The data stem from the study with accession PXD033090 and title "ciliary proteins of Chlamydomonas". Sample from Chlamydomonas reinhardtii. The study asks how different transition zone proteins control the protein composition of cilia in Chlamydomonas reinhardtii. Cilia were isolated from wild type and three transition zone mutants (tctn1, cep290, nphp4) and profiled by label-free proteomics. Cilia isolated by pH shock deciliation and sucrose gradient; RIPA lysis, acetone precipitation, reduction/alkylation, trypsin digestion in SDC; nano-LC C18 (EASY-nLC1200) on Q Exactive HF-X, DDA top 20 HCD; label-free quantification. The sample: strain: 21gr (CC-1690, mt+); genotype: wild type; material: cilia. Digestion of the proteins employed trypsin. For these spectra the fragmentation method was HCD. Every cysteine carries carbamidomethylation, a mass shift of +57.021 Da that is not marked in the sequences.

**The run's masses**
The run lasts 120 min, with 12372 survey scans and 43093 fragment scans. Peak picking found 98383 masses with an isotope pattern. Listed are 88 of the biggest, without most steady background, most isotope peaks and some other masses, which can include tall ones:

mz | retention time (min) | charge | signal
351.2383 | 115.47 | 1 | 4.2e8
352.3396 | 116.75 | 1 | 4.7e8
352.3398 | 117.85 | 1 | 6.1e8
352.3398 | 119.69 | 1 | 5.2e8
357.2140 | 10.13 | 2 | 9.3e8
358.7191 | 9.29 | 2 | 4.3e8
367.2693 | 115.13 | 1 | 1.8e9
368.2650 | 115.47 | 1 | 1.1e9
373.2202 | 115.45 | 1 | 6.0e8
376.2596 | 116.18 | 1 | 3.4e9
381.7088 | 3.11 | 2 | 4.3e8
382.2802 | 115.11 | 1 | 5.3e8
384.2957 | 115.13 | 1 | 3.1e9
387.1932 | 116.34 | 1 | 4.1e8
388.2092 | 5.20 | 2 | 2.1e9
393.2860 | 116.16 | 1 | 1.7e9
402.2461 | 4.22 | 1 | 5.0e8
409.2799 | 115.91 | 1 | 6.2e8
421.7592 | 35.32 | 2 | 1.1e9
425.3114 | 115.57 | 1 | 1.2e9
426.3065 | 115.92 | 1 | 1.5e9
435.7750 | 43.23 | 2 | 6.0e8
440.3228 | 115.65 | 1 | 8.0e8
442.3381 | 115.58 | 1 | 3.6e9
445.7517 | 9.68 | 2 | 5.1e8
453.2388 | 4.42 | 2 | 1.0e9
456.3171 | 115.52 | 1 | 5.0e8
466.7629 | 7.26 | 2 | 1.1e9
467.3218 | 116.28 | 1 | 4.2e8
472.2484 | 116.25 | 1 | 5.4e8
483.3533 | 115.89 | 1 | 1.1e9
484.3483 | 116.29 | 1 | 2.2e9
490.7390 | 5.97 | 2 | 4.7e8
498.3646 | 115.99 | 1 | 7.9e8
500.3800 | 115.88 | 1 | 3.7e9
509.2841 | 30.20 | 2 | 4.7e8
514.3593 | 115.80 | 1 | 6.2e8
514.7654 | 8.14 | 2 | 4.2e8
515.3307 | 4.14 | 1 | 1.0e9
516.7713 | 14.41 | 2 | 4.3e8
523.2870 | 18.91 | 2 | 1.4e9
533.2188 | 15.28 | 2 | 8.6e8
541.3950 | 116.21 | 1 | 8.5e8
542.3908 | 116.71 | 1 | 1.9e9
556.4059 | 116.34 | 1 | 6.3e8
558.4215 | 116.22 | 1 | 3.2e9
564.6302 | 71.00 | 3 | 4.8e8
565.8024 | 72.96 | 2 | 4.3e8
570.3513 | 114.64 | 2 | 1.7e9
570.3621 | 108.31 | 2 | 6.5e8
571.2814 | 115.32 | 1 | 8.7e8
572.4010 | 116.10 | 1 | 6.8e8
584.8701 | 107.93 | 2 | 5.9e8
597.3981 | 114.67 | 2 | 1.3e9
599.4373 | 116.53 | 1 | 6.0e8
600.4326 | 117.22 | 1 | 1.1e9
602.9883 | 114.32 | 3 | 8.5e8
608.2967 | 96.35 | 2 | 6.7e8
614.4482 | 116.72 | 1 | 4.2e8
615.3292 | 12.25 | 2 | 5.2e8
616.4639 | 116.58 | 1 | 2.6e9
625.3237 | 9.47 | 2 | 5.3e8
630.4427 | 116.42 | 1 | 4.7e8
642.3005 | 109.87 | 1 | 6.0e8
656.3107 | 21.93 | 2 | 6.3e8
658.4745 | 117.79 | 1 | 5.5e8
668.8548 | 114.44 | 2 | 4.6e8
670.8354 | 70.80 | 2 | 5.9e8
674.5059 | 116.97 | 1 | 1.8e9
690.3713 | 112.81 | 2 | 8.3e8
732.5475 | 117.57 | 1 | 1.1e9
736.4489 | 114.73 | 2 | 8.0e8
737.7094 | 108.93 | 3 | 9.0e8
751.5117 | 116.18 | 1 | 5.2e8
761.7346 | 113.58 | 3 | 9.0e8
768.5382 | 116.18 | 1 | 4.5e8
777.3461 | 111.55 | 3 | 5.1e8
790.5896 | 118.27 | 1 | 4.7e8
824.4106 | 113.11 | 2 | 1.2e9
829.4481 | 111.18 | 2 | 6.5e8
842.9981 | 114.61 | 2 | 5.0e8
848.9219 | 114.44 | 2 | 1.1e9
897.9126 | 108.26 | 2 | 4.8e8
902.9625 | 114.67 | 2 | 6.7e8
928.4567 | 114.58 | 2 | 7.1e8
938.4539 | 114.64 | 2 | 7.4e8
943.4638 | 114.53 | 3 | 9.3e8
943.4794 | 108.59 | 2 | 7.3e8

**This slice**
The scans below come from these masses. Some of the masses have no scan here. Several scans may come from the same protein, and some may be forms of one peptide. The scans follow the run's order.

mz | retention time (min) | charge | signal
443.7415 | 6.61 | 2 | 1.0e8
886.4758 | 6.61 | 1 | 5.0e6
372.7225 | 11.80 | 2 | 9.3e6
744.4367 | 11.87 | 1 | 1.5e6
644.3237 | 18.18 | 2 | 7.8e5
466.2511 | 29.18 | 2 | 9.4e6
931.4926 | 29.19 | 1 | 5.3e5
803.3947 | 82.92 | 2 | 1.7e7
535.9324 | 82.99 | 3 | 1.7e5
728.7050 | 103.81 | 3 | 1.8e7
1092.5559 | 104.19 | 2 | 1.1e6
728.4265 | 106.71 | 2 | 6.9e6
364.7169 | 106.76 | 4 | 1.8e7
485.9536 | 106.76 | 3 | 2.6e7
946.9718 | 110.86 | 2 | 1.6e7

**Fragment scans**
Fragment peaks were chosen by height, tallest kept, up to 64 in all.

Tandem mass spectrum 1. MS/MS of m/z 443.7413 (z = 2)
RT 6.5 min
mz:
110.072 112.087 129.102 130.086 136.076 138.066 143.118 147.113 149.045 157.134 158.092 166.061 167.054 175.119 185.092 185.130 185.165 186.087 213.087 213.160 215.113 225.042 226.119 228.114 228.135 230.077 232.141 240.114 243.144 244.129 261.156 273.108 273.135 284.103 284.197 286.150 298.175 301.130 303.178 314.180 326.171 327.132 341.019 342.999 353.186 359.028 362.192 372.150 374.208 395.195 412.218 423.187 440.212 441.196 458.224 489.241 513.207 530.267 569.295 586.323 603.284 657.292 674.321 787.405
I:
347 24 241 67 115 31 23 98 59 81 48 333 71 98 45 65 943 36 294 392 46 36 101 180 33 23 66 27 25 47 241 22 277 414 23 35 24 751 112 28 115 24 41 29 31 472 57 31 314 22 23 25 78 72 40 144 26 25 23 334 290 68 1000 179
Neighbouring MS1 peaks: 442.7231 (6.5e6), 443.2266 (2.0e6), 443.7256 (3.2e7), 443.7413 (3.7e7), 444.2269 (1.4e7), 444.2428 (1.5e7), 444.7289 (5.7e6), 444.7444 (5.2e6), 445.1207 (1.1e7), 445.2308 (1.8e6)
Best match: VLANDAAGR [0.99]
Source protein: Sperm-associated antigen 6 (CHLRE_09g394251v5, A0A2K3DEG1)
Ions assigned:
mz,ion
112.087,imm. R-17
157.134,int LA-28
158.092,y1-17
175.119,y1
185.130,int LA
185.165,a2
186.087,int AN
213.160,b2
215.113,y2-17
230.077,int ND
232.141,y2
284.197,b3
286.150,y3-17
303.178,y3
372.150,int ANDA
489.241,y5
603.284,y6
657.292,y7-17
674.321,y7
787.405,y8

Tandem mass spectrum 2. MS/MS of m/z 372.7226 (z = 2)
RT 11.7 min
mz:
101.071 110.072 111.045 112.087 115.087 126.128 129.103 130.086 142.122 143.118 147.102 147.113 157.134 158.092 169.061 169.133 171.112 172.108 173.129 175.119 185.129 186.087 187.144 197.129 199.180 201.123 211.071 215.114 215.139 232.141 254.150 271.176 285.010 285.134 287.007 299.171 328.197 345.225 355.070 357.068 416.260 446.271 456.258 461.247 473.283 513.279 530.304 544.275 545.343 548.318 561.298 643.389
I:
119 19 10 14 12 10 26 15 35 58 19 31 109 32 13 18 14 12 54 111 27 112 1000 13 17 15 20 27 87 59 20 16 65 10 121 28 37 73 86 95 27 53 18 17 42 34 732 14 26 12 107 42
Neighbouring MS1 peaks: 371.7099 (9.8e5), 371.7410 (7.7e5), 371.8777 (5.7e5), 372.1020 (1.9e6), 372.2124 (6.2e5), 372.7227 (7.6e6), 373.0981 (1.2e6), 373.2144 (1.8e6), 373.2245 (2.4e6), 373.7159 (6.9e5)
Best match: TLGQIGR [0.99]
Source protein: Sperm-associated antigen 6 (CHLRE_09g394251v5, A0A2K3DEG1)
Ions assigned:
mz,ion
101.071,imm. Q
112.087,imm. R-17
143.118,int LG-28
158.092,y1-17
171.112,int LG
175.119,y1
186.087,int GQ
187.144,a2
197.129,b2-18
215.114,y2-17
215.139,b2
232.141,y2
254.150,b3-18
299.171,int LGQ
328.197,y3-17
345.225,y3
456.258,y4-17
473.283,y4
513.279,y5-17
530.304,y5
643.389,y6

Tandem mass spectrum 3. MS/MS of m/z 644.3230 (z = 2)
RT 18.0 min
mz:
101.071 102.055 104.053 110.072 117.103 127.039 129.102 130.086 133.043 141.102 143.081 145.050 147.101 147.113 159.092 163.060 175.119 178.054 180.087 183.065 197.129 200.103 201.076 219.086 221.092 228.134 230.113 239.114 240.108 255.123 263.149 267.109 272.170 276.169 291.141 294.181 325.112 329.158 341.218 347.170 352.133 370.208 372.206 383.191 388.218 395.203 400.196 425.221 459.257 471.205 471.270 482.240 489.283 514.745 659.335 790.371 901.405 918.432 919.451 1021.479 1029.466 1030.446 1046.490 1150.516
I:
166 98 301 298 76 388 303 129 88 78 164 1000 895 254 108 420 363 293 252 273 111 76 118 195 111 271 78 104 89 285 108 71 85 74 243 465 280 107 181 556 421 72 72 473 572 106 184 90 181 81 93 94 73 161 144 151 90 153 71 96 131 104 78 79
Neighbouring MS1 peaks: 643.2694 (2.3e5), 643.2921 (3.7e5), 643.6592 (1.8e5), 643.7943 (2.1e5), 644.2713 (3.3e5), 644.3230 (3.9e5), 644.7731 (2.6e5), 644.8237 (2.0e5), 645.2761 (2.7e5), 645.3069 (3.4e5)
Best match: AAVQQMAEAPGSK [0.99]
Source protein: Sperm-associated antigen 6 (CHLRE_09g394251v5, A0A2K3DEG1)
Ions assigned:
mz,ion
101.071,imm. Q
102.055,imm. E
104.053,imm. M
129.102,y1-18
130.086,y1-17
143.081,b2
147.113,y1
370.208,b4
388.218,y4
459.257,y5
514.745,y10-18^2
659.335,y7
790.371,y8
901.405,y9-17
918.432,y9
1029.466,y10-17
1046.490,y10

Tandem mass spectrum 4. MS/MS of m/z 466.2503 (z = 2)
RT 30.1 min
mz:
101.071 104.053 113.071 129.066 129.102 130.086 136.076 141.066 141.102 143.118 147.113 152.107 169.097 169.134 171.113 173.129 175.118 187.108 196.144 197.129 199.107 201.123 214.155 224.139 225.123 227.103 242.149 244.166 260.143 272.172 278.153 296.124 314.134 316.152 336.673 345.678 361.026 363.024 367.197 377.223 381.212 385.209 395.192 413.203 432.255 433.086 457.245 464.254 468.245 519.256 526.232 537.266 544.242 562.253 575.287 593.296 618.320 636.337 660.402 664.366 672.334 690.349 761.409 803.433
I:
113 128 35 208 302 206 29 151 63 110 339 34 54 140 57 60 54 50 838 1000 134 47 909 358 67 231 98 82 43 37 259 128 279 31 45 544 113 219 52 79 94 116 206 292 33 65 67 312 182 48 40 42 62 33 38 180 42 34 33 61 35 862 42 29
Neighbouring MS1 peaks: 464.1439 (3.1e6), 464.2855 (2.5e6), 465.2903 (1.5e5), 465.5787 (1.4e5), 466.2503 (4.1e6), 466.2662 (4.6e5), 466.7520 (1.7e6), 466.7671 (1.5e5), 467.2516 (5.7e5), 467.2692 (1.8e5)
Best match: QLPESVMK [0.99]
Source protein: Sperm-associated antigen 6 (CHLRE_09g394251v5, A0A2K3DEG1)
Ions assigned:
mz,ion
101.071,a1
104.053,imm. M
129.102,y1-18
130.086,y1-17
147.113,y1
169.097,int SV-18
187.108,int SV
199.107,int PE-28
214.155,a2
224.139,b2-18
225.123,b2-17
227.103,int PE
242.149,b2
260.143,y2-18
278.153,y2
296.124,int PES-18
314.134,int PES
316.152,int ESV
336.673,y6-18^2
345.678,y6^2
377.223,y3
413.203,int PESV
457.245,prec-18^2
464.254,y4
468.245,b4
537.266,b5-18
544.242,int PESVM
575.287,y5-18
593.296,y5
636.337,b6-18
672.334,y6-18
690.349,y6
803.433,y7

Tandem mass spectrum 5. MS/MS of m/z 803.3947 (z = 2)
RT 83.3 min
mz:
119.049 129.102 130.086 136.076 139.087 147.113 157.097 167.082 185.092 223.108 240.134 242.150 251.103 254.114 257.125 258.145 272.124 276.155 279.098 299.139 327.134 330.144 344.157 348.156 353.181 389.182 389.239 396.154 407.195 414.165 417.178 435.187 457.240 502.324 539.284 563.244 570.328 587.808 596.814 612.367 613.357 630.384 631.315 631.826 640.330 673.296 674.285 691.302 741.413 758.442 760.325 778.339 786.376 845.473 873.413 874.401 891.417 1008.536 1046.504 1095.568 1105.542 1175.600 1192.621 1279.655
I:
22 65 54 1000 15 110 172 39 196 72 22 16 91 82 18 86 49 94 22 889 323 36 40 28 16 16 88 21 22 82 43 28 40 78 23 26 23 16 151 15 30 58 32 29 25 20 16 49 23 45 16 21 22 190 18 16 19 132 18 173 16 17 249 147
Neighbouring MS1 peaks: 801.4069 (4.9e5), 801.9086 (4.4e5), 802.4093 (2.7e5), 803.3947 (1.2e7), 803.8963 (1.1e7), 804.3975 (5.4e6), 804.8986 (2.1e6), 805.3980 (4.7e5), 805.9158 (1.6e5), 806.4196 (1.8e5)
Best match: YYSPSYSQQLLEK [0.99]
Source protein: Sperm-associated antigen 6 (CHLRE_09g394251v5, A0A2K3DEG1)
Ions assigned:
mz,ion
129.102,y1-18
130.086,y1-17
136.076,imm. Y
147.113,y1
157.097,int SP-28
167.082,int SP-18
185.092,int SP
223.108,int YS-28
242.150,int QL
251.103,int YS
254.114,int SPS-18
257.125,int QQ
258.145,y2-18
272.124,int SPS
276.155,y2
299.139,a2
327.134,b2
330.144,int YSP-18
344.157,int SQQ
348.156,int YSP
389.239,y3
396.154,b3-18
414.165,b3
435.187,int YSPS
457.240,int SQQL
502.324,y4
539.284,y9-18^2
563.244,int PSYSQ
587.808,y10-18^2
596.814,y10^2
612.367,y5-18
613.357,y5-17
630.384,y5
640.330,y11^2
691.302,int PSYSQQ
741.413,y6-17
758.442,y6
845.473,y7
1008.536,y8
1095.568,y9
1175.600,y10-17
1192.621,y10
1279.655,y11

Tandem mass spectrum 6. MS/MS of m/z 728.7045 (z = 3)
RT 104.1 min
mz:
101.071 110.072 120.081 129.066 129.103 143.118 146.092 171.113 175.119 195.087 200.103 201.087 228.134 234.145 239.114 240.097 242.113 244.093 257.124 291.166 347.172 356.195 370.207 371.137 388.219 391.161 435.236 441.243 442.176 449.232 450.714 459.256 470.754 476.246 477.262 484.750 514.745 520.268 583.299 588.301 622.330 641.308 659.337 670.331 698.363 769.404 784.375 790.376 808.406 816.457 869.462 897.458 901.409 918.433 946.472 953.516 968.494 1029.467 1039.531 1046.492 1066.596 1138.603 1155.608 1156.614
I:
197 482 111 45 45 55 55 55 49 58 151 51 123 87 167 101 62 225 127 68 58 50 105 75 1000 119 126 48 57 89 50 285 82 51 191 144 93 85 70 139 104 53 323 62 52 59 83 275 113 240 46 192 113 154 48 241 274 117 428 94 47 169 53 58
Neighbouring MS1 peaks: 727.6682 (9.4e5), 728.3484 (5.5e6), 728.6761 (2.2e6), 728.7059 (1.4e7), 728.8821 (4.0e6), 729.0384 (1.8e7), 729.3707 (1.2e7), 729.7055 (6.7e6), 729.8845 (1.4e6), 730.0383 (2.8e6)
Against scan 3, this peptide measures about 896.46 Da heavier. The peaks in common include that scan's y4, y5, y7, y8, y9 and y10. Shifted by that mass: that scan's b2 to 1039.531 (b11 here).
Best match: AQFVHSGGLAAVQQMAEAPGSK [0.99]
Source protein: Sperm-associated antigen 6 (CHLRE_09g394251v5, A0A2K3DEG1)
Ions assigned:
mz,ion
101.071,imm. Q
110.072,imm. H
120.081,imm. F
129.103,y1-18
143.118,int GL-28
171.113,int GL
200.103,b2
201.087,int AE
228.134,int VQ
234.145,y2
242.113,int PGS
257.124,int QQ
291.166,y3
347.172,b3
356.195,int VQQ
370.207,y4-18
388.219,y4
441.243,y5-18
449.232,b9^2
450.714,y9-18^2
459.256,y5
484.750,b10^2
514.745,y10-18^2
520.268,b11^2
583.299,b5
588.301,y6
659.337,y7
670.331,b6
784.375,b8
790.376,y8
869.462,a9
897.458,b9
901.409,y9-17
918.433,y9
968.494,b10
1029.467,y10-17
1039.531,b11
1046.492,y10
1138.603,b12
Apparently also in the isolation window: DGAFIHGLTLEGAR (2+, m/z 728.88): y1 175.119, b3 244.093, b4 391.161, b6 641.308, y8 816.457, y9 953.516, y10 1066.596

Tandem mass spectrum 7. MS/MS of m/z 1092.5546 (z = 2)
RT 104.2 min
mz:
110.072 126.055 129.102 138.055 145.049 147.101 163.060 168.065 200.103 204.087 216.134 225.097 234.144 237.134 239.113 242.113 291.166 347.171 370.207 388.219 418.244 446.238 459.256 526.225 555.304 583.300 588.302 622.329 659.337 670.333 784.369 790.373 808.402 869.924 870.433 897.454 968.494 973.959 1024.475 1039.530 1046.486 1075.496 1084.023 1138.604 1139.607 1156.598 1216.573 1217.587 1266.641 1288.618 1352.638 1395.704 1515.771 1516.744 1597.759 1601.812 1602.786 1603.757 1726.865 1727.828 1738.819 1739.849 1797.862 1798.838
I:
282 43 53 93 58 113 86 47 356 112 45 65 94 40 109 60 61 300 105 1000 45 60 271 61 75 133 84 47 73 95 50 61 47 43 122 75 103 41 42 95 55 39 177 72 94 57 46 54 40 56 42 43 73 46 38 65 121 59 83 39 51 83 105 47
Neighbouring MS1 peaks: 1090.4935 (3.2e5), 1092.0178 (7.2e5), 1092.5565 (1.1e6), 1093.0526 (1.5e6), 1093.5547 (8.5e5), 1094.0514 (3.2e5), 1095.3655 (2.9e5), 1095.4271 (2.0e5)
Same neutral mass as scan 6, at another charge and at about the same time. Shared peaks include that scan's y2, y3, y4, y5, y6, y7, y8 and y10.
Best match: AQFVHSGGLAAVQQMAEAPGSK [0.99]
Source protein: Sperm-associated antigen 6 (CHLRE_09g394251v5, A0A2K3DEG1)
Ions assigned:
mz,ion
110.072,imm. H
129.102,y1-18
200.103,b2
216.134,y2-18
225.097,int HS
234.144,y2
237.134,int VH
242.113,int PGS
291.166,y3
347.171,b3
370.207,y4-18
388.219,y4
418.244,a4
446.238,b4
459.256,y5
555.304,a5
583.300,b5
588.302,y6
659.337,y7
670.333,b6
784.369,b8
790.373,y8
869.924,y18^2
897.454,b9
968.494,b10
1039.530,b11
1046.486,y10
1084.023,prec-17^2
1138.604,b12
1139.607,b12 isotope
1266.641,b13
1601.812,y17

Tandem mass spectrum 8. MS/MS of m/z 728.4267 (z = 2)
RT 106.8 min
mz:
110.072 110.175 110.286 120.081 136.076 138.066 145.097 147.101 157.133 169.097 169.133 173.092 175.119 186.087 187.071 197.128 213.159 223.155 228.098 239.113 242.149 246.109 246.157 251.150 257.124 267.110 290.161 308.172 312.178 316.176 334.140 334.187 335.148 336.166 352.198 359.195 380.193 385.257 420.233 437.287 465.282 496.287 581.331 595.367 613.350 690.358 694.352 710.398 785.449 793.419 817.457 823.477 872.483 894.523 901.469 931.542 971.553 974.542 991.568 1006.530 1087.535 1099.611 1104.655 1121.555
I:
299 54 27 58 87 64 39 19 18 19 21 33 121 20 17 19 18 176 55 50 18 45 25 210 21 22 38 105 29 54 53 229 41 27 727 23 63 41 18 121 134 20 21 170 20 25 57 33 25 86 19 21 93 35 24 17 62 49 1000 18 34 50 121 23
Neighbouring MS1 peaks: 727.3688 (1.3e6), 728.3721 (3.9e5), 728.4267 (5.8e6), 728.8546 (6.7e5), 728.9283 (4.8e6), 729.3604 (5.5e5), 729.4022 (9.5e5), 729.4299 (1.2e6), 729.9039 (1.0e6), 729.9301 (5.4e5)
Best match: LTHLPALDALVHR [0.99]
Source protein: Sperm-associated antigen 6 (CHLRE_09g394251v5, A0A2K3DEG1)
Ions assigned:
mz,ion
110.072,imm. H
169.097,int PA
175.119,y1
187.071,int DA
197.128,b2-18
213.159,int LV
223.155,int HL-28
239.113,int TH
251.150,int HL
312.178,y2
334.187,b3-18
352.198,b3
437.287,a4
465.282,b4
496.287,y9^2
581.331,int PALDAL
595.367,y5
710.398,y6
823.477,y7
894.523,y8
974.542,y9-17
991.568,y9
1104.655,y10
Apparently also in the isolation window: SSALQVSSALEPLR (2+, m/z 729.40): b3 246.109, b4 359.195, y3 385.257, y7 785.449, y8 872.483, y9 971.553, y10 1099.611

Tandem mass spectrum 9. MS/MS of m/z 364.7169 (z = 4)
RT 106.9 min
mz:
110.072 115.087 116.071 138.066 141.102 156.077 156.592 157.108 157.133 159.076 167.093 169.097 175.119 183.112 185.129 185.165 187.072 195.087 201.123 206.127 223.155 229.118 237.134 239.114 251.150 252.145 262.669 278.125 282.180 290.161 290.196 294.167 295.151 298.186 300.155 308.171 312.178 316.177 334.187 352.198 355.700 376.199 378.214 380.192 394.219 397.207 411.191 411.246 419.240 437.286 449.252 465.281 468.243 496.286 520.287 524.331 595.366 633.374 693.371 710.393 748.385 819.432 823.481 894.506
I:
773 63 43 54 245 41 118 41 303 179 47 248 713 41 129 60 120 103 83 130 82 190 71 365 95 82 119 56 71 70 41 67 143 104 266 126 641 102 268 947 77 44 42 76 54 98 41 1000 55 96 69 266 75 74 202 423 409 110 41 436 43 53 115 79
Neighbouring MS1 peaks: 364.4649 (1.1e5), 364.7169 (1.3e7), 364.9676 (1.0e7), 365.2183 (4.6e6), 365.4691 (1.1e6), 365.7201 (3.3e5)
Same neutral mass as scan 8, in a different charge state and at about the same time. Recurring here: scan 8's b3, b4, y1, y2, y5, y6, y7 and y9^2.
Best match: LTHLPALDALVHR [0.99]
Source protein: Sperm-associated antigen 6 (CHLRE_09g394251v5, A0A2K3DEG1)
Ions assigned:
mz,ion
110.072,imm. H
141.102,int PA-28
156.592,y2^2
157.108,y1-18
157.133,int AL-28
159.076,int DA-28
169.097,int PA
175.119,y1
185.129,int AL
187.072,int DA
201.123,int LD-28
206.127,y3^2
223.155,int HL-28
229.118,int LD
237.134,int VH
239.114,int TH
251.150,int HL
262.669,y4^2
282.180,int LPA
294.167,y2-18
295.151,y2-17
298.186,y5^2
300.155,int ALD
312.178,y2
334.187,b3-18
352.198,b3
355.700,y6^2
394.219,y3-17
397.207,int PALD
411.246,y3
419.240,int HLPA
437.286,a4
449.252,int THLP
465.281,b4
468.243,int PALDA
496.286,y9^2
524.331,y4
595.366,y5
633.374,b6
693.371,y6-17
710.393,y6
823.481,y7

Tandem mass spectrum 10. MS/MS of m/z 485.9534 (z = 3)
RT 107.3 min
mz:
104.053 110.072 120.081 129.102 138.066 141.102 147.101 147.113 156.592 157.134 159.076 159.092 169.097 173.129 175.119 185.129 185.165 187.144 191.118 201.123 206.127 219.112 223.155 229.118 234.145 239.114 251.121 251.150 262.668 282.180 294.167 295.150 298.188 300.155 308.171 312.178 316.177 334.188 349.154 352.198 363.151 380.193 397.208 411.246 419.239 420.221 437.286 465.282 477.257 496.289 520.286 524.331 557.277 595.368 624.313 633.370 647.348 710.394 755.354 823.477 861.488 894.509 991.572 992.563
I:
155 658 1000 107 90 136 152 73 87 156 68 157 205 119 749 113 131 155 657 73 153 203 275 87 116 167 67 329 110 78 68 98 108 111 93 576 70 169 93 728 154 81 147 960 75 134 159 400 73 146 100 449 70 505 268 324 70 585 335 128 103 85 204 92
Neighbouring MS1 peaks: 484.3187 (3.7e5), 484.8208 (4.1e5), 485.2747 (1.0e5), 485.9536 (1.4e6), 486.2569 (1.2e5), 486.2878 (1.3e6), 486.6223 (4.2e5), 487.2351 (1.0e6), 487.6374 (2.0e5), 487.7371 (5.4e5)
Same neutral mass as scan 9, in a different charge state and at about the same time. Shared peaks include scan 9's y3^2, y4, y4^2, y5, y5^2, y6, y7 and y9^2.
Best match: LTHLPALDALVHR [0.99]
Source protein: Sperm-associated antigen 6 (CHLRE_09g394251v5, A0A2K3DEG1)
Ions assigned:
mz,ion
110.072,imm. H
141.102,int PA-28
156.592,y2^2
157.134,int AL-28
169.097,int PA
175.119,y1
185.129,int AL
187.144,a2
201.123,int LD-28
206.127,y3^2
223.155,int HL-28
229.118,int LD
239.114,int TH
251.150,int HL
262.668,y4^2
282.180,int LPA
294.167,y2-18
295.150,y2-17
298.188,y5^2
300.155,int ALD
312.178,y2
334.188,b3-18
352.198,b3
397.208,int PALD
411.246,y3
419.239,int HLPA
437.286,a4
465.282,b4
496.289,y9^2
524.331,y4
595.368,y5
633.370,b6
710.394,y6
823.477,y7
861.488,b8
894.509,y8
991.572,y9

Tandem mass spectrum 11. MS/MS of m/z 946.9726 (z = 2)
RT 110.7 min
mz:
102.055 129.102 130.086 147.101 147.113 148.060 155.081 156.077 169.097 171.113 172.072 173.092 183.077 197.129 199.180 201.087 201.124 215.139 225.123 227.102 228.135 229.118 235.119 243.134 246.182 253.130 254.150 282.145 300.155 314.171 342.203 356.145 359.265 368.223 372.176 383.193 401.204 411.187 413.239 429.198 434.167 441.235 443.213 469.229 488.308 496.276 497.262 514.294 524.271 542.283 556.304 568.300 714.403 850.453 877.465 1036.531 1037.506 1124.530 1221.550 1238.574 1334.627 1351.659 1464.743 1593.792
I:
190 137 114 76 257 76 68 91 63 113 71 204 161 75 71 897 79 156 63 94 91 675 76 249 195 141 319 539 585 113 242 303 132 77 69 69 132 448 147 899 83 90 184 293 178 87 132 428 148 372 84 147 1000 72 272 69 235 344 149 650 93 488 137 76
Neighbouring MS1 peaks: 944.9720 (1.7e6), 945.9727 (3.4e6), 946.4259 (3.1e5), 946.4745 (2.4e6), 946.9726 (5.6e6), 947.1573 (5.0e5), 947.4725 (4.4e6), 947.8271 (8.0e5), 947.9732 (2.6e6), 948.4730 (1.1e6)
Best match: EAVEIINSCYPEEIVK [0.99]
Source protein: Sperm-associated antigen 6 (CHLRE_09g394251v5, A0A2K3DEG1)
Ions assigned:
mz,ion
102.055,a1
129.102,y1-18
130.086,y1-17
147.113,y1
171.113,int AV
173.092,a2
183.077,b2-18
201.087,b2
201.124,int VE-28
215.139,int EI-28
225.123,int EI-18
227.102,int PE
228.135,int IN
229.118,int VE
243.134,int EI
246.182,y2
282.145,b3-18
300.155,b3
342.203,int VEI
356.145,int PEE
359.265,y3
372.176,int EEI
401.204,a4
411.187,b4-18
413.239,int AVEI
429.198,b4
469.229,int PEEI
488.308,y4
524.271,b5-18
542.283,b5
568.300,int PEEIV
714.403,y6
877.465,y7
1037.506,y8
1124.530,y9
1221.550,y10-17
1238.574,y10
1334.627,y11-17
1351.659,y11
1464.743,y12
1593.792,y13

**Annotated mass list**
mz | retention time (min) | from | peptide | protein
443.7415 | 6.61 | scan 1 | VLANDAAGR | Sperm-associated antigen 6 (A0A2K3DEG1)
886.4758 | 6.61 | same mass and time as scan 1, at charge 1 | VLANDAAGR | Sperm-associated antigen 6 (A0A2K3DEG1)
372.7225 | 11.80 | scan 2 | TLGQIGR | Sperm-associated antigen 6 (A0A2K3DEG1)
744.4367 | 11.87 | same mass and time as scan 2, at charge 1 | TLGQIGR | Sperm-associated antigen 6 (A0A2K3DEG1)
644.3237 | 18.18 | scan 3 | AAVQQMAEAPGSK | Sperm-associated antigen 6 (A0A2K3DEG1)
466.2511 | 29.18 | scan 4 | QLPESVMK | Sperm-associated antigen 6 (A0A2K3DEG1)
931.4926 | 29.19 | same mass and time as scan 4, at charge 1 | QLPESVMK | Sperm-associated antigen 6 (A0A2K3DEG1)
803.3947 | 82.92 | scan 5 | YYSPSYSQQLLEK | Sperm-associated antigen 6 (A0A2K3DEG1)
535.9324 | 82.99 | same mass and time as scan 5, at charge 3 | YYSPSYSQQLLEK | Sperm-associated antigen 6 (A0A2K3DEG1)
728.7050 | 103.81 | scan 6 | AQFVHSGGLAAVQQMAEAPGSK | Sperm-associated antigen 6 (A0A2K3DEG1)
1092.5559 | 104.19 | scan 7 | AQFVHSGGLAAVQQMAEAPGSK | Sperm-associated antigen 6 (A0A2K3DEG1)
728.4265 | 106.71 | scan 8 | LTHLPALDALVHR | Sperm-associated antigen 6 (A0A2K3DEG1)
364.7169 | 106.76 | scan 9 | LTHLPALDALVHR | Sperm-associated antigen 6 (A0A2K3DEG1)
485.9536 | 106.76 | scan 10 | LTHLPALDALVHR | Sperm-associated antigen 6 (A0A2K3DEG1)
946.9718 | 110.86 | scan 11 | EAVEIINSCYPEEIVK | Sperm-associated antigen 6 (A0A2K3DEG1)

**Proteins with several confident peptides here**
- Scans 1, 2, 3, 4, 5, 6, 7, 8, 9, 10 and 11: 8 peptides of Sperm-associated antigen 6 (CHLRE_09g394251v5, A0A2K3DEG1). These scans cover residues 359-365, 411-431, 440-470 and 473-501 of its 512 residues.